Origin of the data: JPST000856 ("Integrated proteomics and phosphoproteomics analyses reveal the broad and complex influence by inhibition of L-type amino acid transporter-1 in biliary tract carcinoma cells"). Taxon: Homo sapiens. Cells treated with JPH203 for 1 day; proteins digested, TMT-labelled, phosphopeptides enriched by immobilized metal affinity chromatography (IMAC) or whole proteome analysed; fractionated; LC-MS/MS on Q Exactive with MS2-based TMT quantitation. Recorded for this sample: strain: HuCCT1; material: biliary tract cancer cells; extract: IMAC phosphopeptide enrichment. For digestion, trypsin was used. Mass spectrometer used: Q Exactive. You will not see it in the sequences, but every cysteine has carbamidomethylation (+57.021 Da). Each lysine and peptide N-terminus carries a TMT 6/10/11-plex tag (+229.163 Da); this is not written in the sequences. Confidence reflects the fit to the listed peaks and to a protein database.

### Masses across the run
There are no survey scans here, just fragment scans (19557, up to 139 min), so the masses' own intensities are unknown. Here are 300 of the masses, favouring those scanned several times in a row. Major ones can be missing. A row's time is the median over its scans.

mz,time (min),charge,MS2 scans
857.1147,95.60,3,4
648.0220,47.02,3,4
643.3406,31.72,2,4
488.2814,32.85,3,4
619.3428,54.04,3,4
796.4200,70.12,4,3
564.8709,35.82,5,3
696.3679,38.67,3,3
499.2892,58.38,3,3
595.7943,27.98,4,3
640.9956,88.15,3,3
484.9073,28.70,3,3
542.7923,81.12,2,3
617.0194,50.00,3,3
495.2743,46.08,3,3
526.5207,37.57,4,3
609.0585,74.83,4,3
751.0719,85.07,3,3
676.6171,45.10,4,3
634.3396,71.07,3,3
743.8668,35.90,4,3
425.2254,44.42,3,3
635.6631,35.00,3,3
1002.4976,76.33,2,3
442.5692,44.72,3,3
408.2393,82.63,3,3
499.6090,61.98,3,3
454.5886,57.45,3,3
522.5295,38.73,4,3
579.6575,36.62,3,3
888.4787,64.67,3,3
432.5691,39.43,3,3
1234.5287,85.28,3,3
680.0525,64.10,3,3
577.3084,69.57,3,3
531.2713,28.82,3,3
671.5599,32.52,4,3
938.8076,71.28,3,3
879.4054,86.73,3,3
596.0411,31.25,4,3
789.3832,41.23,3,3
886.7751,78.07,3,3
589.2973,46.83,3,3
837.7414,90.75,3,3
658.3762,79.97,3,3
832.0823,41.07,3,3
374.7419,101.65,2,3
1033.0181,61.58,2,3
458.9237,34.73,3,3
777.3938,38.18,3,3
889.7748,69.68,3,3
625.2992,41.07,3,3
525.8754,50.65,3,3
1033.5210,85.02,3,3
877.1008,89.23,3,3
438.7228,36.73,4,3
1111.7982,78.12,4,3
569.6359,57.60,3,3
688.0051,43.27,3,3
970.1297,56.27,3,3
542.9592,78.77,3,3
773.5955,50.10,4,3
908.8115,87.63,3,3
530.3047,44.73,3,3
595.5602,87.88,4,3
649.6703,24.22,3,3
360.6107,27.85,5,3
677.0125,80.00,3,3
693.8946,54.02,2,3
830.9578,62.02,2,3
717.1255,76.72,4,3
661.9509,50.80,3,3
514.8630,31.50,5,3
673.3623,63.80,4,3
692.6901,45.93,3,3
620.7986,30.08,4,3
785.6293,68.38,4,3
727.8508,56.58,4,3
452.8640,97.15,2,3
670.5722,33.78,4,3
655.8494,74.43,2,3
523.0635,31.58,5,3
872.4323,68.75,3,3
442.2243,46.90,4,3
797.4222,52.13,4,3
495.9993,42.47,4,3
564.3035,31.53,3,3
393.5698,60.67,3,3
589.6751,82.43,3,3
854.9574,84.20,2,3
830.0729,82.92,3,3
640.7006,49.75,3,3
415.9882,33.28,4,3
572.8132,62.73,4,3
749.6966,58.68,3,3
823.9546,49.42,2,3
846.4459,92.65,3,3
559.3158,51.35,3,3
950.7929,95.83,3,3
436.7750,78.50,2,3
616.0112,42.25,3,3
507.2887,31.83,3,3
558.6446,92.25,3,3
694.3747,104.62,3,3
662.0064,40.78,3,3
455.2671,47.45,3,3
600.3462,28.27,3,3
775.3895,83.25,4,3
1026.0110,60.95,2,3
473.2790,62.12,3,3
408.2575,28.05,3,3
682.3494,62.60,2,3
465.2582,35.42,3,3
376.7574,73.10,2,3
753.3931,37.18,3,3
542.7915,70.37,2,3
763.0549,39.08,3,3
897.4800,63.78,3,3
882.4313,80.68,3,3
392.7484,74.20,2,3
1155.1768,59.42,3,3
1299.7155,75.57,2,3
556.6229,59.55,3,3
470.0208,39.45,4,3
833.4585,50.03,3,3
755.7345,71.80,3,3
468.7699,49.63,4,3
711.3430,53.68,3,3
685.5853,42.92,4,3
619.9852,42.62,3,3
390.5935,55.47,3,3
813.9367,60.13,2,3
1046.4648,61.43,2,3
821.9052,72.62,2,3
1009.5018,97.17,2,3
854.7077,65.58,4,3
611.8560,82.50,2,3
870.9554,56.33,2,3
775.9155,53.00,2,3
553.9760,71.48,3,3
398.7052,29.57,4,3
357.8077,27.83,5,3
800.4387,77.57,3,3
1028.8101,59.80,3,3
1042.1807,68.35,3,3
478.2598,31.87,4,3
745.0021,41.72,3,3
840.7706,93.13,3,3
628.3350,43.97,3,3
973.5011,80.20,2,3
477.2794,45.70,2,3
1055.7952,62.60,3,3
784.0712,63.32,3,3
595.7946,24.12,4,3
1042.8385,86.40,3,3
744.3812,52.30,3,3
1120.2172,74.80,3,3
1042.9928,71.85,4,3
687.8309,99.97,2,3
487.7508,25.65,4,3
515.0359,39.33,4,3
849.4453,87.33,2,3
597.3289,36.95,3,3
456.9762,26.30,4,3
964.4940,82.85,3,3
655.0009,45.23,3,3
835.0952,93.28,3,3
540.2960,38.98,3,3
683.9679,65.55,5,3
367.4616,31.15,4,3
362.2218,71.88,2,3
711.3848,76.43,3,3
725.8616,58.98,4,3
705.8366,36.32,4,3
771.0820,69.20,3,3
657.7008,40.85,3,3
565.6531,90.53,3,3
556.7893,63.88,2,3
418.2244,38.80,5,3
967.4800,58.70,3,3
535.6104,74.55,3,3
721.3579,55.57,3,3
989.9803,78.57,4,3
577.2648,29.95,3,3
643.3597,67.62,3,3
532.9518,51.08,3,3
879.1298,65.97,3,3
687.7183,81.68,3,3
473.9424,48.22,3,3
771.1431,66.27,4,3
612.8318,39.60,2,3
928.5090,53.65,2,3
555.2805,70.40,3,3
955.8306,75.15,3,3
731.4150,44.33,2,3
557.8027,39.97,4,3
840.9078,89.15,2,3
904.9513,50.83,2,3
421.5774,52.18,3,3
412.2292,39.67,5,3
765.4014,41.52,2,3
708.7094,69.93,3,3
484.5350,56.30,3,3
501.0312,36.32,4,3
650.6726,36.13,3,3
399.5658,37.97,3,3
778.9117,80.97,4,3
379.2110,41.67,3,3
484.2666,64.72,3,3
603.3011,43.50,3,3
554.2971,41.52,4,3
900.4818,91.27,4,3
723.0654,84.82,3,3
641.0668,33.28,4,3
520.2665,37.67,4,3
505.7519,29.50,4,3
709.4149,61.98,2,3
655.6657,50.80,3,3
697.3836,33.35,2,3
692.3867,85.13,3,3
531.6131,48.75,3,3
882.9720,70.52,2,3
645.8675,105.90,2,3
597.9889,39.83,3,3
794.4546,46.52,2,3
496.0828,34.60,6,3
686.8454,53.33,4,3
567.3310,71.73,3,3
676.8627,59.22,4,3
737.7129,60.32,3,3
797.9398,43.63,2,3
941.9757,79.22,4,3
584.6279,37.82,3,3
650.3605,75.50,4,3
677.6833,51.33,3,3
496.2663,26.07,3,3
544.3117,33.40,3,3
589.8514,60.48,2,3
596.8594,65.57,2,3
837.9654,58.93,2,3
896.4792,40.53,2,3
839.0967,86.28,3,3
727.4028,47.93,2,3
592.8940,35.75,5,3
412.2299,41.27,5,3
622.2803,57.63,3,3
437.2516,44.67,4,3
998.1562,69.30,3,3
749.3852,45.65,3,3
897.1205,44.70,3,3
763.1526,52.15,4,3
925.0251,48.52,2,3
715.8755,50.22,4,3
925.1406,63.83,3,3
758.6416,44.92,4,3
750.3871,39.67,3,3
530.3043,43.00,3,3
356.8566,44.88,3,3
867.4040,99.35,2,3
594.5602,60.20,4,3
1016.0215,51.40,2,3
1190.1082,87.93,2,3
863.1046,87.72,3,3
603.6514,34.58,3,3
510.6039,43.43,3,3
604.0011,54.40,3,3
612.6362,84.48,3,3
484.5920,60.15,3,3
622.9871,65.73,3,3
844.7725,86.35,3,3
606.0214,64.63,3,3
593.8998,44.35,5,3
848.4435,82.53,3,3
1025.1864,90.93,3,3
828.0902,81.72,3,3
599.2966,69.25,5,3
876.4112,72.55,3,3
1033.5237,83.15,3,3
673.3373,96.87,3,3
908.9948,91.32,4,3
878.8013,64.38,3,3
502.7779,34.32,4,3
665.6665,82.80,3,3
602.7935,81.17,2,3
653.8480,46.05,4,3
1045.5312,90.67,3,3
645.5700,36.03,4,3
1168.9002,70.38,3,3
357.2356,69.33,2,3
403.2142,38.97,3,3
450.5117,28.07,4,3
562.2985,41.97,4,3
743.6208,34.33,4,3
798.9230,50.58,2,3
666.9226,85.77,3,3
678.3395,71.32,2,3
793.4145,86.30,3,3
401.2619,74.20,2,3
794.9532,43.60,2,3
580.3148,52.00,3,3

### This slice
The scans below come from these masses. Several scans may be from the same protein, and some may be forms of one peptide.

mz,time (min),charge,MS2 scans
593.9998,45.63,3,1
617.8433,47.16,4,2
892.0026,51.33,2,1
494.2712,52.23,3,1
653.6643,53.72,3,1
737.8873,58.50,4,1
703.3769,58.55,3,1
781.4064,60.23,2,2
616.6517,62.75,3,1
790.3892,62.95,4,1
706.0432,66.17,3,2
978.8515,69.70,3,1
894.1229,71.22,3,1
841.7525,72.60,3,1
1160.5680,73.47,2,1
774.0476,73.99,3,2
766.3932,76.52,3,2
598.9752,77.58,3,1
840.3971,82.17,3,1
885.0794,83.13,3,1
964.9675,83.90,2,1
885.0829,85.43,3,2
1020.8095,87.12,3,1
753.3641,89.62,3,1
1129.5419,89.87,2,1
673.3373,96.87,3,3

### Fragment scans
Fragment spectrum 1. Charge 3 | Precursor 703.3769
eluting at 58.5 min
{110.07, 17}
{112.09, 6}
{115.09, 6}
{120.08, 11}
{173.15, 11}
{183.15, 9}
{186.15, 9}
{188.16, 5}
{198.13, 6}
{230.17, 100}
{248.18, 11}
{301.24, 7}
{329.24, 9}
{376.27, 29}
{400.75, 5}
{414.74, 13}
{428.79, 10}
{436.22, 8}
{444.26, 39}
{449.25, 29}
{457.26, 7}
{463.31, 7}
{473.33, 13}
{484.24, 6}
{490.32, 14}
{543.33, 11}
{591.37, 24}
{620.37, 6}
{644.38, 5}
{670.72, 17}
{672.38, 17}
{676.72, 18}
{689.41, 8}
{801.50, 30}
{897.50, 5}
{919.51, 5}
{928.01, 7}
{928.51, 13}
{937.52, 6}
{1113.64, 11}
Rank 1: VDVERS(+79.97)PGGTPLTNK 98%
Fragment annotation:
112.09  immonium R-NH3
230.17  intact tag
301.24  a1
329.24  b1
376.27  y1
414.74  b5^2
444.26  b2
449.25  b6-H3PO4^2
490.32  y2
543.33  b3
591.37  y3
644.38  a4
670.72  precursor-H3PO4^3
672.38  b4
801.50  y5
897.50  b6-H3PO4
1113.64  y9

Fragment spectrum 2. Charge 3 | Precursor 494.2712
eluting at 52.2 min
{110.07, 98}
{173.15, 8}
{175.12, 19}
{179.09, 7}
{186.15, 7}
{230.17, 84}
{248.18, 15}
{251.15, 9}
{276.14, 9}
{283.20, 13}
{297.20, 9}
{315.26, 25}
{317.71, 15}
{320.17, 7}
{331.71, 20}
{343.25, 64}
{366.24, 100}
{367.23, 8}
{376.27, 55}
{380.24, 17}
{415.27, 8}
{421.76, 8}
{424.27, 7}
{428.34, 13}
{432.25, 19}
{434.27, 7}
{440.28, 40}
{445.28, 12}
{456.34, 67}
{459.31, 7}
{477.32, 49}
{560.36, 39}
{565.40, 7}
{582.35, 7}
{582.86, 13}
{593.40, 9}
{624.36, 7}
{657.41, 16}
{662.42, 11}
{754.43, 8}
Rank 1: LLHS(+79.97)PM(+15.99)TK 99%
Fragment annotation:
110.07  immonium H
230.17  intact tag
251.15  int LH
297.20  b3^2
315.26  a1
331.71  b4-H3PO4^2
343.25  b1
376.27  y1
380.24  b5-H3PO4^2
428.34  a2
456.34  b2
459.31  y2-H2O
477.32  y2
560.36  y3-CH4SO
565.40  a3
593.40  b3
624.36  y3
657.41  y4-CH4SO
662.42  b4-H3PO4

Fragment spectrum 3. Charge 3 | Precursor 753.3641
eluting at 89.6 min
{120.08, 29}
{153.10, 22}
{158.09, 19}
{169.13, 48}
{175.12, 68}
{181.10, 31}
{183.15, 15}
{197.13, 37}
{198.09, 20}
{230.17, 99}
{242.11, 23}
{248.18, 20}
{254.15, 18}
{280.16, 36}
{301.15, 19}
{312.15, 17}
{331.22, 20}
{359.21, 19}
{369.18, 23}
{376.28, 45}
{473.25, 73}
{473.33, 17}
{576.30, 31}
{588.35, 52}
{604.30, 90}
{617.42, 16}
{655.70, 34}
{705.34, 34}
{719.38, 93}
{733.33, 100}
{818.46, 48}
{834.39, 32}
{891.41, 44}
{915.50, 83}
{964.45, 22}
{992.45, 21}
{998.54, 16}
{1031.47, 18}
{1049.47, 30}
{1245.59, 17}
Rank 1: ENMETGTGLT(+79.97)PVMTQALR 99%
Fragment annotation:
158.09  y1-NH3
169.13  int PV-CO
175.12  y1
197.13  int PV
230.17  intact tag
301.15  int TQA
331.22  a1
359.21  b1
473.25  b2
576.30  a3
588.35  y5
604.30  b3
705.34  a4
719.38  y6
733.33  b4
818.46  y7
834.39  b5
891.41  b6
915.50  y8
964.45  a7
992.45  b7
998.54  y9-H3PO4
1031.47  b8-H2O
1049.47  b8
1245.59  b10-H3PO4

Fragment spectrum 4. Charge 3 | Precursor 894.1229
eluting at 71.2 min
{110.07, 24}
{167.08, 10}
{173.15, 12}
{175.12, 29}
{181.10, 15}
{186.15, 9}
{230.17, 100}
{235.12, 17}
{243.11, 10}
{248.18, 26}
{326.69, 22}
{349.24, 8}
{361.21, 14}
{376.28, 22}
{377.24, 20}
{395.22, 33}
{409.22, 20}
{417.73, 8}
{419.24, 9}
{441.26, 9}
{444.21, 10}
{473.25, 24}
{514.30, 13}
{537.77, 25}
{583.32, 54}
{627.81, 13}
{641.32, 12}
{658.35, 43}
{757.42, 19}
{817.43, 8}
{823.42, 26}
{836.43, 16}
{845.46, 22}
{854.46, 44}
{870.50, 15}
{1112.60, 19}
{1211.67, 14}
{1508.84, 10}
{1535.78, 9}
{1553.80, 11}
Rank 1: FHS(+79.97)PHQEPTVVNQIVPLSGER 99%
Fragment annotation:
110.07  immonium H
175.12  y1
181.10  y3^2
230.17  intact tag
235.12  int PH
243.11  int NQ
349.24  a1
377.24  b1
409.22  b5-H3PO4^2
473.25  b6-H3PO4^2
514.30  b2
537.77  b7-H3PO4^2
583.32  b3-H3PO4
641.32  y6-NH3
658.35  y6
757.42  y7
817.43  b5-H3PO4
870.50  y8
1112.60  y10
1211.67  y11
1508.84  y14

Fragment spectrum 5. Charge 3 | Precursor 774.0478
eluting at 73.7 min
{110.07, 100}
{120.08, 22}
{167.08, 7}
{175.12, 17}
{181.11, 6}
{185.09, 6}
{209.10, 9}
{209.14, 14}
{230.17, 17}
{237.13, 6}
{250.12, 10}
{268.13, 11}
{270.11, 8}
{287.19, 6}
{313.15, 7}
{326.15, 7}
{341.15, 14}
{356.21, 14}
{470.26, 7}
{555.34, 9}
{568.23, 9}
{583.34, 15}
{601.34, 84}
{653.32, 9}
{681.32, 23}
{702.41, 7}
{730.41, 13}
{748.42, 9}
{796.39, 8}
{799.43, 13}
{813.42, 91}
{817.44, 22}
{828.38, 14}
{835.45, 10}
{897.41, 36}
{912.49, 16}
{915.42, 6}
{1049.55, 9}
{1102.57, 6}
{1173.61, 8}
Rank 1: GS(+79.97)GGLFSPSTAHVPDGALGQR 99%
Fragment annotation:
110.07  immonium H
120.08  immonium F
167.08  int SP-H2O
175.12  y1
181.11  int AH-CO
185.09  int SP
209.10  int AH
209.14  int HV-CO
230.17  intact tag
237.13  int HV
270.11  int PDG
287.19  b1
341.15  int PDGA
356.21  b2-H3PO4
470.26  b4-H3PO4
568.23  b4
583.34  b5-H3PO4
601.34  y6
653.32  a5
681.32  b5
730.41  b6-H3PO4
796.39  y8-NH3
813.42  y8
817.44  b7-H3PO4
828.38  b6
897.41  b7-H2O
912.49  y9
915.42  b7
1049.55  y10
1102.57  b10-H3PO4
1173.61  b11-H3PO4

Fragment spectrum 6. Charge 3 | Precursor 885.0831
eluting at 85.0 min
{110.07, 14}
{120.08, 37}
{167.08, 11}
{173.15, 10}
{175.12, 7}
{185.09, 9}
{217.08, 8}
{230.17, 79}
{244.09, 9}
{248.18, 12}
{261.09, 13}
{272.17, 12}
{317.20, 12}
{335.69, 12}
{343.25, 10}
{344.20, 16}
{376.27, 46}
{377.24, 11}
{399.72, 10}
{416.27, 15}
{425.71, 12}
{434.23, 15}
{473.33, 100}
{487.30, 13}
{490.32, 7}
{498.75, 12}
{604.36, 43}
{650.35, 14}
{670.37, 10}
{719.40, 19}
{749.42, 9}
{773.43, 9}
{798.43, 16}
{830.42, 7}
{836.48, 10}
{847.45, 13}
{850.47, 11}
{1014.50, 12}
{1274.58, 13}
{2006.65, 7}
Rank 1: SVAS(+79.97)NQSEMEFSSLQDMPK 99%
Fragment annotation:
120.08  immonium F
217.08  int SE
230.17  intact tag
244.09  int QD
261.09  int EM
317.20  b1
376.27  y1
416.27  b2
473.33  y2
487.30  b3
604.36  y3
670.37  b5-H3PO4
719.40  y4
798.43  b6-H3PO4
830.42  y5-NH3
847.45  y5
1014.50  b8-H3PO4
1274.58  b10-H3PO4

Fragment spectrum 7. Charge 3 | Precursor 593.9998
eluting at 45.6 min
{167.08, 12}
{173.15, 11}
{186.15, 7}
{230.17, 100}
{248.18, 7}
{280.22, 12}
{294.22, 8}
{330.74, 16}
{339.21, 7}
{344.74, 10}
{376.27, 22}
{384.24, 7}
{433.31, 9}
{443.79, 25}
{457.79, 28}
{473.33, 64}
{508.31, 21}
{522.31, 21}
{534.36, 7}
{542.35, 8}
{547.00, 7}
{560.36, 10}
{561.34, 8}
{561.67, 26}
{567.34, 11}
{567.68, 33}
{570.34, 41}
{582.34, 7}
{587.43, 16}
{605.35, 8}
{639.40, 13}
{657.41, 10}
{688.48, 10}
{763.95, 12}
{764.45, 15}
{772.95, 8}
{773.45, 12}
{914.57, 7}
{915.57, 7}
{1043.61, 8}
Rank 1: KTPEEPS(+79.97)PK 99%
Fragment annotation:
230.17  intact tag
294.22  b1^2
344.74  b2^2
376.27  y1
457.79  b4^2
473.33  y2
522.31  b5^2
542.35  y3-H3PO4
561.34  precursor-H3PO4^3
587.43  b1
605.35  b7-H3PO4^2
639.40  y4-H3PO4
688.48  b2
914.57  b4
915.57  b4 iso1
1043.61  b5

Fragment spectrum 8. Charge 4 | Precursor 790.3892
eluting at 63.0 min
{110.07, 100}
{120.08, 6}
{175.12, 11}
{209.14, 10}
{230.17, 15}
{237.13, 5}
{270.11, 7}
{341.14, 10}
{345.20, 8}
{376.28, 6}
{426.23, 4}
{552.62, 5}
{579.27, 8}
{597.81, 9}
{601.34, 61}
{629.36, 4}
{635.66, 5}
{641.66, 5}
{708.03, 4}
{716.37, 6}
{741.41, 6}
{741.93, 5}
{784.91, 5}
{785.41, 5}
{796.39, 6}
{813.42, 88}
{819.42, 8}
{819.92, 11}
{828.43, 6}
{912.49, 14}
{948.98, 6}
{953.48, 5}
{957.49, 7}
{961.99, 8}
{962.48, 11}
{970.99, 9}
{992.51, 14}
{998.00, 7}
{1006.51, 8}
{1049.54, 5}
Against scan 5, the neutral mass is about 838.41 Da heavier. The peaks in common include that scan's y1, y6, y8 and y10.
Rank 1: DAGRPGERGS(+79.97)GGLFSPSTAHVPDGALGQR 80%; DAGRPGERGSGGLFS(+79.97)PSTAHVPDGALGQR 5%
The site of the modification is ambiguous.
Fragment annotation for the leading candidate:
110.07  immonium H
120.08  immonium F
175.12  y1
209.14  int HV-CO
230.17  intact tag
237.13  int HV
270.11  int PDG
341.14  int PDGA
345.20  b1
597.81  b10-H3PO4^2
601.34  y6
629.36  b4
716.37  y7
784.91  b14-H3PO4^2
785.41  b14-H3PO4^2 iso1
796.39  y8-NH3
813.42  y8
828.43  b15-H3PO4^2
970.99  b18-H3PO4^2
1006.51  b19-H3PO4^2
1049.54  y10

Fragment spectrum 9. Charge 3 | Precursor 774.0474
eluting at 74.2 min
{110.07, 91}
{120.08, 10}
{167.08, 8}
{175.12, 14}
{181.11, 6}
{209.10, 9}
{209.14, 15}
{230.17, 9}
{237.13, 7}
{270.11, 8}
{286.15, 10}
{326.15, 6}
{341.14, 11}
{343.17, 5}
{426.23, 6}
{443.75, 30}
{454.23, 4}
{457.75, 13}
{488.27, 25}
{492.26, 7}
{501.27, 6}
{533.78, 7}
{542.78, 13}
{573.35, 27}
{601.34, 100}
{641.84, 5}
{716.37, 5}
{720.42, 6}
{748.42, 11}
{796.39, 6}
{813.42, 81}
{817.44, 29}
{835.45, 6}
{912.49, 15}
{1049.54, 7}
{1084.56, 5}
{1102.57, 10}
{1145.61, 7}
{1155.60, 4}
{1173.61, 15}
Rank 1: GSGGLFS(+79.97)PSTAHVPDGALGQR 50%; GSGGLFSPS(+79.97)TAHVPDGALGQR 40%; GSGGLFSPST(+79.97)AHVPDGALGQR 10%
The site of the modification is ambiguous.
Fragment annotation for the leading candidate:
110.07  immonium H
120.08  immonium F
175.12  y1
181.11  int AH-CO
209.10  int AH
209.14  int HV-CO
230.17  intact tag
237.13  int HV
270.11  int PDG
286.15  y2-NH3
341.14  int PDGA
343.17  y3-NH3
454.23  int PDGAL
488.27  b4
573.35  a5
601.34  b5
716.37  y7
720.42  a6
748.42  b6
796.39  y8-NH3
813.42  y8
817.44  b7-H3PO4
912.49  y9
1049.54  y10
1102.57  b10-H3PO4
1173.61  b11-H3PO4

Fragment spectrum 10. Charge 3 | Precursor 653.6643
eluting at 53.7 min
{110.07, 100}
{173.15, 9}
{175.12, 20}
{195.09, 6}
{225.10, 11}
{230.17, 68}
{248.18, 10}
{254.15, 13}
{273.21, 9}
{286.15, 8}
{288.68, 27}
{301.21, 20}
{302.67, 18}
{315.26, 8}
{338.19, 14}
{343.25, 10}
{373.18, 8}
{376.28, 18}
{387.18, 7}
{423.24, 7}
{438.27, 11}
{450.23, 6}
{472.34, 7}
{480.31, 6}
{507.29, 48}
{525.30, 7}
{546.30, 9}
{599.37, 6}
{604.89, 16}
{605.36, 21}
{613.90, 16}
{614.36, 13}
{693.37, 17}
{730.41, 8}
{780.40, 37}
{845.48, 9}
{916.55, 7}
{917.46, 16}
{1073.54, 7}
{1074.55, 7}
Rank 1: AHS(+79.97)PALGVHSFSGVQR 99%
Fragment annotation:
110.07  immonium H
175.12  y1
225.10  int HS
230.17  intact tag
254.15  b3-H3PO4^2
273.21  a1
286.15  y2-NH3
301.21  b1
302.67  b4-H3PO4^2
338.19  b5-H3PO4^2
387.18  b5^2
423.24  b7-H3PO4^2
438.27  b2
450.23  y8-H2O^2
507.29  b3-H3PO4
546.30  y5
693.37  y6
780.40  y7
845.48  b7-H3PO4
917.46  y8
1073.54  y10
1074.55  y10 iso1

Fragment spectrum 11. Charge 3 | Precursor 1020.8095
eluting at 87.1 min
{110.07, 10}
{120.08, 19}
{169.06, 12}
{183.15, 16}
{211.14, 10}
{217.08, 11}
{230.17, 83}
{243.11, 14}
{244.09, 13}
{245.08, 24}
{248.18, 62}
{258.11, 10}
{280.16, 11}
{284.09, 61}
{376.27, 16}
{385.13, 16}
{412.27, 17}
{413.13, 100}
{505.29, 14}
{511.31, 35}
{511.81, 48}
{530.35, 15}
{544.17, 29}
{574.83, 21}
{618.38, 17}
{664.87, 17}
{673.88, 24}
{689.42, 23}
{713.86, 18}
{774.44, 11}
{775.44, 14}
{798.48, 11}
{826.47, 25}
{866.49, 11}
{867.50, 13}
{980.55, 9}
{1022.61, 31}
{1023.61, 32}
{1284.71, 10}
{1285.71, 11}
Rank 1: FQLAHPRS(+79.97)PT(+79.97)PTLPLSTSSFDEQN selected as M+1 20%; FQLAHPRS(+79.97)PTPTLPLSTSS(+79.97)FDEQN selected as M+1 15%; FQLAHPRS(+79.97)PTPTLPLS(+79.97)TSSFDEQN selected as M+1 15%; FQLAHPRS(+79.97)PTPTLPLSTS(+79.97)SFDEQN selected as M+1 15%; other 35%
The site of the modification is ambiguous.
Fragment annotation for the leading candidate:
110.07  immonium H
120.08  immonium F
230.17  intact tag
243.11  y2-H2O
244.09  y2-NH3
505.29  b2
574.83  b8-H3PO4^2
618.38  b3
689.42  b4
713.86  b10-H3PO4^2
798.48  a5
826.47  b5

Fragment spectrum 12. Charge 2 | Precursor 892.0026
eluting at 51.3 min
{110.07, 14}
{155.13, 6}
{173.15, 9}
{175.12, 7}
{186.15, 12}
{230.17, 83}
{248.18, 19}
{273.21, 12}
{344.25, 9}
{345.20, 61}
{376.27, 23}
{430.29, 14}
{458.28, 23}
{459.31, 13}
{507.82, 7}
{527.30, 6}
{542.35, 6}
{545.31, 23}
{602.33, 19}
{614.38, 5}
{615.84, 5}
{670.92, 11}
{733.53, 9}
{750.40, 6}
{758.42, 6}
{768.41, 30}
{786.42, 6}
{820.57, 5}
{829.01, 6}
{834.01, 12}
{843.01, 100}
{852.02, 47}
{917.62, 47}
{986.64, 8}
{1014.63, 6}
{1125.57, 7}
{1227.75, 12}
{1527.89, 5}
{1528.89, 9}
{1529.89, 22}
Rank 1: DISGPS(+79.97)PSKK 99%
Fragment annotation:
230.17  intact tag
345.20  b1
376.27  y1
430.29  a2
458.28  b2
527.30  b3-H2O
542.35  y6-H3PO4^2
545.31  b3
602.33  b4
614.38  y8-H3PO4^2
670.92  y9-H3PO4^2
733.53  y2
768.41  b6-H3PO4
820.57  y3
843.01  precursor-H3PO4^2
917.62  y4
986.64  y5-H3PO4
1227.75  y8-H3PO4

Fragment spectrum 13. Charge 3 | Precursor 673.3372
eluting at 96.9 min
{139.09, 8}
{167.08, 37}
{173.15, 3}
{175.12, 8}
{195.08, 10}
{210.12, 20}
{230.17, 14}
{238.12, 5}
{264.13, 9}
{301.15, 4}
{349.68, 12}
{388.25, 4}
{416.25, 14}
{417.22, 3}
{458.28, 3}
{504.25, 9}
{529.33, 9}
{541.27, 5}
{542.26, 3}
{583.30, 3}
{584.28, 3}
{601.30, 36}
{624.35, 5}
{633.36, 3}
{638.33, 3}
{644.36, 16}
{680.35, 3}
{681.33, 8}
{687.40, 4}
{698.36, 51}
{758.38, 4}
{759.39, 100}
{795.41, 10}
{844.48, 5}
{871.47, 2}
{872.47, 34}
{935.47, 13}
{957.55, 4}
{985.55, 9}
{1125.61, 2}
Rank 1: WLDDLLAS(+79.97)PPPSGGGAR 99%
Fragment annotation:
175.12  y1
230.17  intact tag
301.15  y7^2
349.68  y8^2
388.25  a1
416.25  b1
417.22  y5
504.25  y6
529.33  b2
583.30  y7-H2O
584.28  y7-NH3
601.30  y7
644.36  b3
680.35  y8-H2O
681.33  y8-NH3
698.36  y8
759.39  b4
795.41  y9
844.48  a5
872.47  b5
935.47  y11-H3PO4
957.55  a6
985.55  b6
1125.61  b8-H3PO4

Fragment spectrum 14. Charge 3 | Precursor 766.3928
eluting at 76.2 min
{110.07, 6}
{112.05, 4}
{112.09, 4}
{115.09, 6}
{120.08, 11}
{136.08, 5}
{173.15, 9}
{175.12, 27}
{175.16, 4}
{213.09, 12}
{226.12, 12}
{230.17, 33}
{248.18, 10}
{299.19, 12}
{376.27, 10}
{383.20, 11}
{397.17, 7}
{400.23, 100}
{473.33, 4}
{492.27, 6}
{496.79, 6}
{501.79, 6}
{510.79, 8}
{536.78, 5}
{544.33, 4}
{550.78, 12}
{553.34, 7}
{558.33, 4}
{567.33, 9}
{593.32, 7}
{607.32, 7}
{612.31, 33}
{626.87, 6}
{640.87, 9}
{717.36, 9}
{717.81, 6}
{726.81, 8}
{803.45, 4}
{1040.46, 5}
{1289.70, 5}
Rank 1: S(+79.97)PRPAGPQLFLPDPDPQR 90%
Fragment annotation:
112.09  immonium R-NH3
120.08  immonium F
175.12  y1
213.09  int PD
226.12  int PQ
230.17  intact tag
383.20  y3-NH3
397.17  b1
400.23  y3
501.79  b8-H3PO4^2
550.78  b8^2
558.33  b9-H3PO4^2
607.32  b9^2
612.31  y5

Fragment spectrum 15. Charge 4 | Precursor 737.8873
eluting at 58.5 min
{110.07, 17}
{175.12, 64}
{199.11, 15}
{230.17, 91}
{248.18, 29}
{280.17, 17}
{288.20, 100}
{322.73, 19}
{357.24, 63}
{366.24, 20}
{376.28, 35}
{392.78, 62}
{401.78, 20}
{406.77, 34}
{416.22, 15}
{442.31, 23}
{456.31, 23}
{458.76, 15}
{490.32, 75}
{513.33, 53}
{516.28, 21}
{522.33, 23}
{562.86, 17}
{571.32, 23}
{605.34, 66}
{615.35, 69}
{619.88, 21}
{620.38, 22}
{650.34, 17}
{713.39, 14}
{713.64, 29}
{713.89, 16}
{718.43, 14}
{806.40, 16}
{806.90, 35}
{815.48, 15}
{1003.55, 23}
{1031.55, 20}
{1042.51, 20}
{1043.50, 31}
Rank 1: KGS(+79.97)VVNVNPTNTRPQSDTPEIR selected as M+1 85%; other 15%
Fragment annotation:
175.12  y1
230.17  intact tag
288.20  y2
322.73  b2^2
357.24  b3-H3PO4^2
406.77  b4-H3PO4^2
456.31  b5-H3PO4^2
513.33  b6-H3PO4^2
562.86  b7-H3PO4^2
615.35  y5
619.88  b8-H3PO4^2
650.34  y11^2
806.40  y14^2
806.90  y14^2 iso1
1042.51  y9

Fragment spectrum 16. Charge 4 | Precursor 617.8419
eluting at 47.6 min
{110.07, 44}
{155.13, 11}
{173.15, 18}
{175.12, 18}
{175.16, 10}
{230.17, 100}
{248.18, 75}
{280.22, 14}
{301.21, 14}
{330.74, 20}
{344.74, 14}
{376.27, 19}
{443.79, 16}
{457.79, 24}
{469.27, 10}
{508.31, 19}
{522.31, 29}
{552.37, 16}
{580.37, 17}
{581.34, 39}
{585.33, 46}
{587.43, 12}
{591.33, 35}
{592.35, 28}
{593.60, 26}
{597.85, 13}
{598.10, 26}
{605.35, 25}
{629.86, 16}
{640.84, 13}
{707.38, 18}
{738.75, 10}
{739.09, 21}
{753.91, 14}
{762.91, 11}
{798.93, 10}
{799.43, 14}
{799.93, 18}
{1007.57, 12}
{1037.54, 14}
Against scan 7, this peptide measures about 688.36 Da heavier. Shared peaks include that scan's b1, b2^2, b4^2, b5^2 and y1.
Rank 1: KTPEEPS(+79.97)PKDSEK 99%
Fragment annotation:
230.17  intact tag
344.74  b2^2
376.27  y1
457.79  b4^2
522.31  b5^2
581.34  y6^2
587.43  b1
592.35  y3
605.35  b7-H3PO4^2
707.38  y4

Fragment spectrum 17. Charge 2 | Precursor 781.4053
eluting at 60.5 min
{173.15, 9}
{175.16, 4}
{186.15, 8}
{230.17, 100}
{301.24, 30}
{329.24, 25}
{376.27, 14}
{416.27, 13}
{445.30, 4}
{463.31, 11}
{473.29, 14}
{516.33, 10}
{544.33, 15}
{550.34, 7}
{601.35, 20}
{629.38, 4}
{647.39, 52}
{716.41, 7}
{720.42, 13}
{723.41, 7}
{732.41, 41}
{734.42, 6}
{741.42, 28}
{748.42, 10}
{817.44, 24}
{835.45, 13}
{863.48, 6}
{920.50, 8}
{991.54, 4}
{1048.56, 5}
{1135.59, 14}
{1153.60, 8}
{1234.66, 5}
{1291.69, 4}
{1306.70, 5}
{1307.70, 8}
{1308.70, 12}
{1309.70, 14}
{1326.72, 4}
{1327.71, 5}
Rank 1: VSGAGFS(+79.97)PSSK 99%
Fragment annotation:
230.17  intact tag
301.24  a1
329.24  b1
376.27  y1
416.27  b2
445.30  a3
463.31  y2
473.29  b3
516.33  a4
544.33  b4
550.34  y3
601.35  b5
629.38  y4-H2O
647.39  y4
716.41  y5-H3PO4
720.42  a6
732.41  precursor-H3PO4^2
748.42  b6
817.44  b7-H3PO4
863.48  y6-H3PO4
920.50  y7-H3PO4
991.54  y8-H3PO4
1048.56  y9-H3PO4
1135.59  y10-H3PO4

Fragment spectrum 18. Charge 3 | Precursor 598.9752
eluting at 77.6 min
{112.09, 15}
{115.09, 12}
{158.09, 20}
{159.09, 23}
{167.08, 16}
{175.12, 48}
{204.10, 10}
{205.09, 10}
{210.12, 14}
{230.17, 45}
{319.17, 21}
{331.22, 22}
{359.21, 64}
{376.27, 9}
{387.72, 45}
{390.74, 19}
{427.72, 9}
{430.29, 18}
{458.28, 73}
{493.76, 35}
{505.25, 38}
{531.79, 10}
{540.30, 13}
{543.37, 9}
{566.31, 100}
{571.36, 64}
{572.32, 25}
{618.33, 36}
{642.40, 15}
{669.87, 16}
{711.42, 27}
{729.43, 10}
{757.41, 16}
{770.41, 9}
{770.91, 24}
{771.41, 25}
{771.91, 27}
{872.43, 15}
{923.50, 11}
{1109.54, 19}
Rank 1: EVLAS(+79.97)PDRLWGSR 99%
Fragment annotation:
112.09  immonium R-NH3
158.09  y1-NH3
159.09  immonium W
175.12  y1
230.17  intact tag
319.17  y3
331.22  a1
359.21  b1
387.72  y6^2
430.29  a2
458.28  b2
493.76  y8^2
505.25  y4
540.30  b8-H3PO4^2
543.37  a3
566.31  precursor-H3PO4^3
571.36  b3
618.33  y5
642.40  b4
669.87  y12-H3PO4^2
711.42  b5-H3PO4
757.41  y6-NH3
872.43  y7-NH3
923.50  b7-H3PO4

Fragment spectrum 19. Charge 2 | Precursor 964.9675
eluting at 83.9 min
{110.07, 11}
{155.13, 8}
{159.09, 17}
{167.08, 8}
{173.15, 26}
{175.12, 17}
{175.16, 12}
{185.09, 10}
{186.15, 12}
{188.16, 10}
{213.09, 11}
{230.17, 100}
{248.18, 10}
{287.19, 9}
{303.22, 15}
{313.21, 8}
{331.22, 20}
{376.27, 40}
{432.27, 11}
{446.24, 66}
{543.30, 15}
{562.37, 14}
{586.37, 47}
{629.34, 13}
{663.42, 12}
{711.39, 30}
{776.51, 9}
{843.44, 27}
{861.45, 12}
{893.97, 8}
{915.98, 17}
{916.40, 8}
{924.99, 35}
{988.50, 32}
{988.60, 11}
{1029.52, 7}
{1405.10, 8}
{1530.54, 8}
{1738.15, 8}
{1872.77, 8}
Rank 1: TTAGS(+79.97)VDWTDQLGLR 98%
Fragment annotation:
159.09  immonium W
175.12  y1
230.17  intact tag
303.22  a1
331.22  b1
432.27  b2
586.37  y5
629.34  b5-H3PO4
843.44  b7-H3PO4
915.98  precursor-H3PO4^2
1029.52  b8-H3PO4

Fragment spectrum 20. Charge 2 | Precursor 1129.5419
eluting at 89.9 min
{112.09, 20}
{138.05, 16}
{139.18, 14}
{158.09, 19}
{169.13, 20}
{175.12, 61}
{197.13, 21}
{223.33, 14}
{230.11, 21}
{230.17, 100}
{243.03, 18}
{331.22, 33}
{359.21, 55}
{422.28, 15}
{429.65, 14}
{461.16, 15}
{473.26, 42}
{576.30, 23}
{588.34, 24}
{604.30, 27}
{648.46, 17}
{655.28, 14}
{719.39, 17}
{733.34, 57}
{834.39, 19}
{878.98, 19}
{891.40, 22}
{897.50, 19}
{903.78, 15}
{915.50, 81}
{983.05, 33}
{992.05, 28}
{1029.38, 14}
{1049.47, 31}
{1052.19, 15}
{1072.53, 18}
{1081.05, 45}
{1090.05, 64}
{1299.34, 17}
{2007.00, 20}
Same neutral mass as scan 3, in a different charge state and at about the same time. Shared peaks include that scan's b4, b5, b6, b8, y1, y5, y6 and y8.
Rank 1: ENMETGTGLT(+79.97)PVMTQALR 98%
Fragment annotation:
112.09  immonium R-NH3
158.09  y1-NH3
169.13  int PV-CO
175.12  y1
197.13  int PV
230.11  int TQ
230.17  intact tag
331.22  a1
359.21  b1
473.26  b2
576.30  a3
588.34  y5
604.30  b3
719.39  y6
733.34  b4
834.39  b5
891.40  b6
897.50  y8-H2O
915.50  y8
1049.47  b8

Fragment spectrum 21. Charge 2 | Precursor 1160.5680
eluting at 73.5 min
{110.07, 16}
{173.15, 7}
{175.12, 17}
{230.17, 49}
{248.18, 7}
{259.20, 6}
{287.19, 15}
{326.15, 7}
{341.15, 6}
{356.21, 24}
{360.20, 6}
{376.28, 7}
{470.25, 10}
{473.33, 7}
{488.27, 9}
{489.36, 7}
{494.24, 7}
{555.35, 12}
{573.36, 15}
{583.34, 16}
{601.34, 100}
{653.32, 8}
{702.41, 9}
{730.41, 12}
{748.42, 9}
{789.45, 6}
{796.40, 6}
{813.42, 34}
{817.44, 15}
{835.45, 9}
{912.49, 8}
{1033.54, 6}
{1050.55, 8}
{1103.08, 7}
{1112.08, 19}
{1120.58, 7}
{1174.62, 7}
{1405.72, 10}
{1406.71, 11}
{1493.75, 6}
The same neutral mass as scan 5, in a different charge state and at about the same time. Recurring here: scan 5's b1, y1, y6, y8 and y9.
Rank 1: GS(+79.97)GGLFSPSTAHVPDGALGQR 75%; GSGGLFS(+79.97)PSTAHVPDGALGQR 20%
The site of the modification is ambiguous.
Fragment annotation for the leading candidate:
110.07  immonium H
175.12  y1
230.17  intact tag
259.20  a1
287.19  b1
341.15  int PDGA
356.21  b2-H3PO4
360.20  y3
470.25  b4-H3PO4
494.24  int PSTAH
583.34  b5-H3PO4
601.34  y6
730.41  b6-H3PO4
796.40  y8-NH3
813.42  y8
817.44  b7-H3PO4
912.49  y9
1120.58  y11
1405.72  y14
1406.71  y14 iso1

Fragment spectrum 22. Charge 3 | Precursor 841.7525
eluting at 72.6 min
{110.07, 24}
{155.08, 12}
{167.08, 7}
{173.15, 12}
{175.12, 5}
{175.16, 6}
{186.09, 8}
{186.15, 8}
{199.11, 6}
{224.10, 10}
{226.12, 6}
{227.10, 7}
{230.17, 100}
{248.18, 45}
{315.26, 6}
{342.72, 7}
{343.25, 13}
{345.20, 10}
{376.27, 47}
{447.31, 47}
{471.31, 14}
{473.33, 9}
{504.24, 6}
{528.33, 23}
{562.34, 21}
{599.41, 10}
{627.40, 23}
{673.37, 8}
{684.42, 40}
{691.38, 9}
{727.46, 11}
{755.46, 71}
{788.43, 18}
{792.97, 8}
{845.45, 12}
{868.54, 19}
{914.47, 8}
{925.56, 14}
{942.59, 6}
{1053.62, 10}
Rank 1: LQGVGALGQAASDNS(+79.97)GPEDAK 75%; LQGVGALGQAAS(+79.97)DNSGPEDAK 25%
The site of the modification is ambiguous.
Fragment annotation for the leading candidate:
155.08  int GP
186.09  int QG
199.11  int PE-CO
227.10  int PE
230.17  intact tag
315.26  a1
343.25  b1
376.27  y1
447.31  y2
471.31  b2
528.33  b3
562.34  y3
599.41  a4
627.40  b4
673.37  y4-H2O
684.42  b5
691.38  y4
727.46  a6
755.46  b6
788.43  y5
845.45  y6
868.54  b7
914.47  y7-H3PO4
925.56  b8
1053.62  b9

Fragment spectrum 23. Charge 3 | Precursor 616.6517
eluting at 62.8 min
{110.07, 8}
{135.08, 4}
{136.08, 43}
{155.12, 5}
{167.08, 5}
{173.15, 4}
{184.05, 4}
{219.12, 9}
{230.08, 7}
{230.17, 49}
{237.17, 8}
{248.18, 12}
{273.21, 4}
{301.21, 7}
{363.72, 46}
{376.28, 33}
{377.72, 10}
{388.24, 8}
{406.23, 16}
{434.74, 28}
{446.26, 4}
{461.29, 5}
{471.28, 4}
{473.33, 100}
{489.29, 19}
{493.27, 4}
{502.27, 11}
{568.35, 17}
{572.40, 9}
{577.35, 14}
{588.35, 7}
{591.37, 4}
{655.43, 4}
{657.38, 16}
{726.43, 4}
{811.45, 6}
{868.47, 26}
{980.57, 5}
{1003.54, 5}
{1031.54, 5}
Rank 1: ASTVS(+79.97)PGGYM(+15.99)VPK 99%
Fragment annotation:
136.08  immonium Y
230.17  intact tag
237.17  y2^2
273.21  a1
301.21  b1
376.28  y1
388.24  b2
461.29  a3
471.28  b3-H2O
473.33  y2
489.29  b3
572.40  y3
588.35  b4
655.43  y4-CH4SO
657.38  b5-H3PO4
811.45  b7-H3PO4
868.47  b8-H3PO4
1031.54  b9-H3PO4

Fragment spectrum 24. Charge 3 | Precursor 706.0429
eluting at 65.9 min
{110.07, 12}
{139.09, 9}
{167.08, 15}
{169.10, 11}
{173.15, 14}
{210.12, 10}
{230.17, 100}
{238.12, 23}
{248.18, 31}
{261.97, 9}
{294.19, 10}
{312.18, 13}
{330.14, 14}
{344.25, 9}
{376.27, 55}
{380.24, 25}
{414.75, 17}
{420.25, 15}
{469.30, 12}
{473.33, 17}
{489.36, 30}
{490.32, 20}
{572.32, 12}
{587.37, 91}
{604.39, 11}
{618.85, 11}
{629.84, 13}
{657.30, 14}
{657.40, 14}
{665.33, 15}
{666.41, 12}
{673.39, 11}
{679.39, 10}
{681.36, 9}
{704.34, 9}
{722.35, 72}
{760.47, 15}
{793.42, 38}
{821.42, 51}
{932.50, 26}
Rank 1: GKDS(+79.97)LSDDGVDLK 95%
Fragment annotation:
230.17  intact tag
376.27  y1
380.24  b3^2
414.75  b4-H3PO4^2
489.36  y2
572.32  b7-H3PO4^2
604.39  y3
629.84  b8-H3PO4^2
673.39  precursor-H3PO4^3
760.47  y5

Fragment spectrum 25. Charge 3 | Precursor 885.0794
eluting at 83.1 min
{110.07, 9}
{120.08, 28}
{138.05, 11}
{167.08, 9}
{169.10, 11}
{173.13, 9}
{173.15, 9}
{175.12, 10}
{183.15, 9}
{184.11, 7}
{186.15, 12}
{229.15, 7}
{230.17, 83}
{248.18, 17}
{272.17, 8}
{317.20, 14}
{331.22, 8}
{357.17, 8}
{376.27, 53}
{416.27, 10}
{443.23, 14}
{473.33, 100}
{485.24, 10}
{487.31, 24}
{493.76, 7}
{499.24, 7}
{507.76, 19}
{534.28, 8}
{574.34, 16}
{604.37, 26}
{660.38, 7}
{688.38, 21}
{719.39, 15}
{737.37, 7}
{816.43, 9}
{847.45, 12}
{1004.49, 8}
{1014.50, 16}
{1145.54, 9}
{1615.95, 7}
The same precursor as scan 6, but 2 min earlier. A modification may sit on another residue here, which would move the fragments between the two sites. Recurring here: that scan's b1, b2, b3, y1, y2, y3, y4 and y5.
Rank 1: SVASNQS(+79.97)EMEFSSLQDMPK 99%
Fragment annotation:
120.08  immonium F
230.17  intact tag
317.20  b1
357.17  int LQD
376.27  y1
416.27  b2
473.33  y2
487.31  b3
574.34  b4
604.37  y3
660.38  a5
688.38  b5
719.39  y4
816.43  b6
847.45  y5
1014.50  b8-H3PO4
1145.54  b9-H3PO4

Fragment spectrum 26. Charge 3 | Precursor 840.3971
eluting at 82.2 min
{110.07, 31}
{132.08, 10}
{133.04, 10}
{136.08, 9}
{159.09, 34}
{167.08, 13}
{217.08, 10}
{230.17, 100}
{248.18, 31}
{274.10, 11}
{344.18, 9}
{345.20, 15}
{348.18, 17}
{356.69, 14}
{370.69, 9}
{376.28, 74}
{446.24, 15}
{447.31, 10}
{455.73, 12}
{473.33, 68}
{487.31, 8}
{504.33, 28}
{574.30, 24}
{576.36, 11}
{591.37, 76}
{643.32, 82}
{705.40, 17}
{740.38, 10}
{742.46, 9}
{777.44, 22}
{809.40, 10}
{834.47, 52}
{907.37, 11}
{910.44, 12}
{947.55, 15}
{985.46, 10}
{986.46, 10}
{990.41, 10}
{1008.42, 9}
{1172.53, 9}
Rank 1: DTQS(+79.97)PSTCSEGLLGWSQK 90%
Fragment annotation:
133.04  immonium C(cam)
159.09  immonium W
217.08  int SE
230.17  intact tag
274.10  int SEG
345.20  b1
376.28  y1
446.24  b2
487.31  y2-NH3
504.33  y2
574.30  b3
591.37  y3
643.32  b4-H3PO4
740.38  b5-H3PO4
777.44  y4
834.47  y5
907.37  b6-H2O
947.55  y6
1008.42  b7-H2O

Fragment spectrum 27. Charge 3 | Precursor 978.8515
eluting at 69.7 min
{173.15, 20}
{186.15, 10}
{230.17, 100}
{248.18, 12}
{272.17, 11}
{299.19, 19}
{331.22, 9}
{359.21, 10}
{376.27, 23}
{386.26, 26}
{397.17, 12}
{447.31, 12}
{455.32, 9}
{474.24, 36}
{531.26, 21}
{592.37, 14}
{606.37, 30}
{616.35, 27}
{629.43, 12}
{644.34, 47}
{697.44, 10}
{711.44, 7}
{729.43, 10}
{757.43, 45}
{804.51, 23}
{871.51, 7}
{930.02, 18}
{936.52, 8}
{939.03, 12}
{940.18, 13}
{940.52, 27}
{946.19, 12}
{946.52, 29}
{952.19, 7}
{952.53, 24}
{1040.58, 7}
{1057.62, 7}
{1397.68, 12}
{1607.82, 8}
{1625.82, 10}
Rank 1: EDGLLPKPLSS(+79.97)GGEEEEKPR 55%; EDGLLPKPLS(+79.97)SGGEEEEKPR 35%
The site of the modification is ambiguous.
Fragment annotation for the leading candidate:
230.17  intact tag
272.17  y2
331.22  a1
359.21  b1
474.24  b2
531.26  b3
606.37  b7^2
616.35  a4
629.43  y3
644.34  b4
711.44  b9^2
729.43  a5
757.43  b5
946.19  precursor-H3PO4^3
946.52  precursor-H3PO4^3 iso1
1040.58  y15-H3PO4^2
1625.82  y13-H3PO4

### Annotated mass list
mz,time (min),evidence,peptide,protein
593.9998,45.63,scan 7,KTPEEPS(+79.97)PK,SLC35C1
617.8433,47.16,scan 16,KTPEEPS(+79.97)PKDSEK,SLC35C1
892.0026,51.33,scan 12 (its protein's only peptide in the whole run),DISGPS(+79.97)PSKK,APIP (rests on one peptide)
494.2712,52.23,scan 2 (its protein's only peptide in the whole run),LLHS(+79.97)PM(+15.99)TK,GNL3L (rests on one peptide)
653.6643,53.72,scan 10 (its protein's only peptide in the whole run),AHS(+79.97)PALGVHSFSGVQR,ANAPC1 (rests on one peptide)
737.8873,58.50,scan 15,KGS(+79.97)VVNVNPTNTRPQSDTPEIR selected as M+1,MAP4K4
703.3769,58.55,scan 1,VDVERS(+79.97)PGGTPLTNK,PRR11
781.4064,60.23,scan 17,VSGAGFS(+79.97)PSSK,TNKS1BP1
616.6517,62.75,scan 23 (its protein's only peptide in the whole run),ASTVS(+79.97)PGGYM(+15.99)VPK,AHDC1 (rests on one peptide)
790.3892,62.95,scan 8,DAGRPGERGS(+79.97)GGLFSPSTAHVPDGALGQR (site uncertain),TNKS1BP1
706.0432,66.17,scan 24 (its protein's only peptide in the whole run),GKDS(+79.97)LSDDGVDLK,LYN (rests on one peptide)
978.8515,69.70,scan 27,EDGLLPKPLSS(+79.97)GGEEEEKPR (site uncertain),CCAR2
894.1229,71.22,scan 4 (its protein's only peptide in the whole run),FHS(+79.97)PHQEPTVVNQIVPLSGER,TENT2 (rests on one peptide)
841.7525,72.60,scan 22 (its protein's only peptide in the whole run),LQGVGALGQAASDNS(+79.97)GPEDAK (site uncertain),NOMO2 (or a close relative) (rests on one peptide)
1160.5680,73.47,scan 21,GS(+79.97)GGLFSPSTAHVPDGALGQR (site uncertain),TNKS1BP1
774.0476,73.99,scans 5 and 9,GS(+79.97)GGLFSPSTAHVPDGALGQR,TNKS1BP1
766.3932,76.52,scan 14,S(+79.97)PRPAGPQLFLPDPDPQR,PAXX
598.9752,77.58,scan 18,EVLAS(+79.97)PDRLWGSR,TNKS1BP1
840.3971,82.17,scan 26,DTQS(+79.97)PSTCSEGLLGWSQK,TNKS1BP1
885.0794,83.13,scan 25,SVASNQS(+79.97)EMEFSSLQDMPK,CCAR2
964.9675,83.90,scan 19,TTAGS(+79.97)VDWTDQLGLR,TNKS1BP1
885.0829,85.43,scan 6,SVAS(+79.97)NQSEMEFSSLQDMPK,CCAR2
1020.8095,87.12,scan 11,FQLAHPRS(+79.97)PT(+79.97)PTLPLSTSSFDEQN selected as M+1 (only a guess),"PRR11, if the peptide is right"
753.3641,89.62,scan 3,ENMETGTGLT(+79.97)PVMTQALR,PRR11
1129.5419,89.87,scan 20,ENMETGTGLT(+79.97)PVMTQALR,PRR11
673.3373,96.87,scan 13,WLDDLLAS(+79.97)PPPSGGGAR,TNKS1BP1

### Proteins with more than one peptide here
- Scans 1, 3 and 20: 2 peptides of Proline-rich protein 11 (PRR11, Q96HE9). These scans cover residues 302-334 of its 360 residues. Scan 11 may belong here too.
- Scans 5, 8, 9, 13, 17, 18, 19, 21 and 26: 7 peptides of 182 kDa tankyrase-1-binding protein (TNKS1BP1, Q9C0C2). These scans cover residues 174-186, 684-700, 709-726, 1015-1043, 1132-1142 and 1154-1168 of its 1729 residues.
- Scans 6, 25 and 27: 2 peptides of Cell cycle and apoptosis regulator protein 2 (CCAR2, Q8N163). These scans cover residues 617-636 and 675-693 of its 923 residues.
- Scans 7 and 16: 2 peptides of GDP-fucose transporter 1 (SLC35C1, Q96A29). These scans cover residues 347-359 of its 364 residues.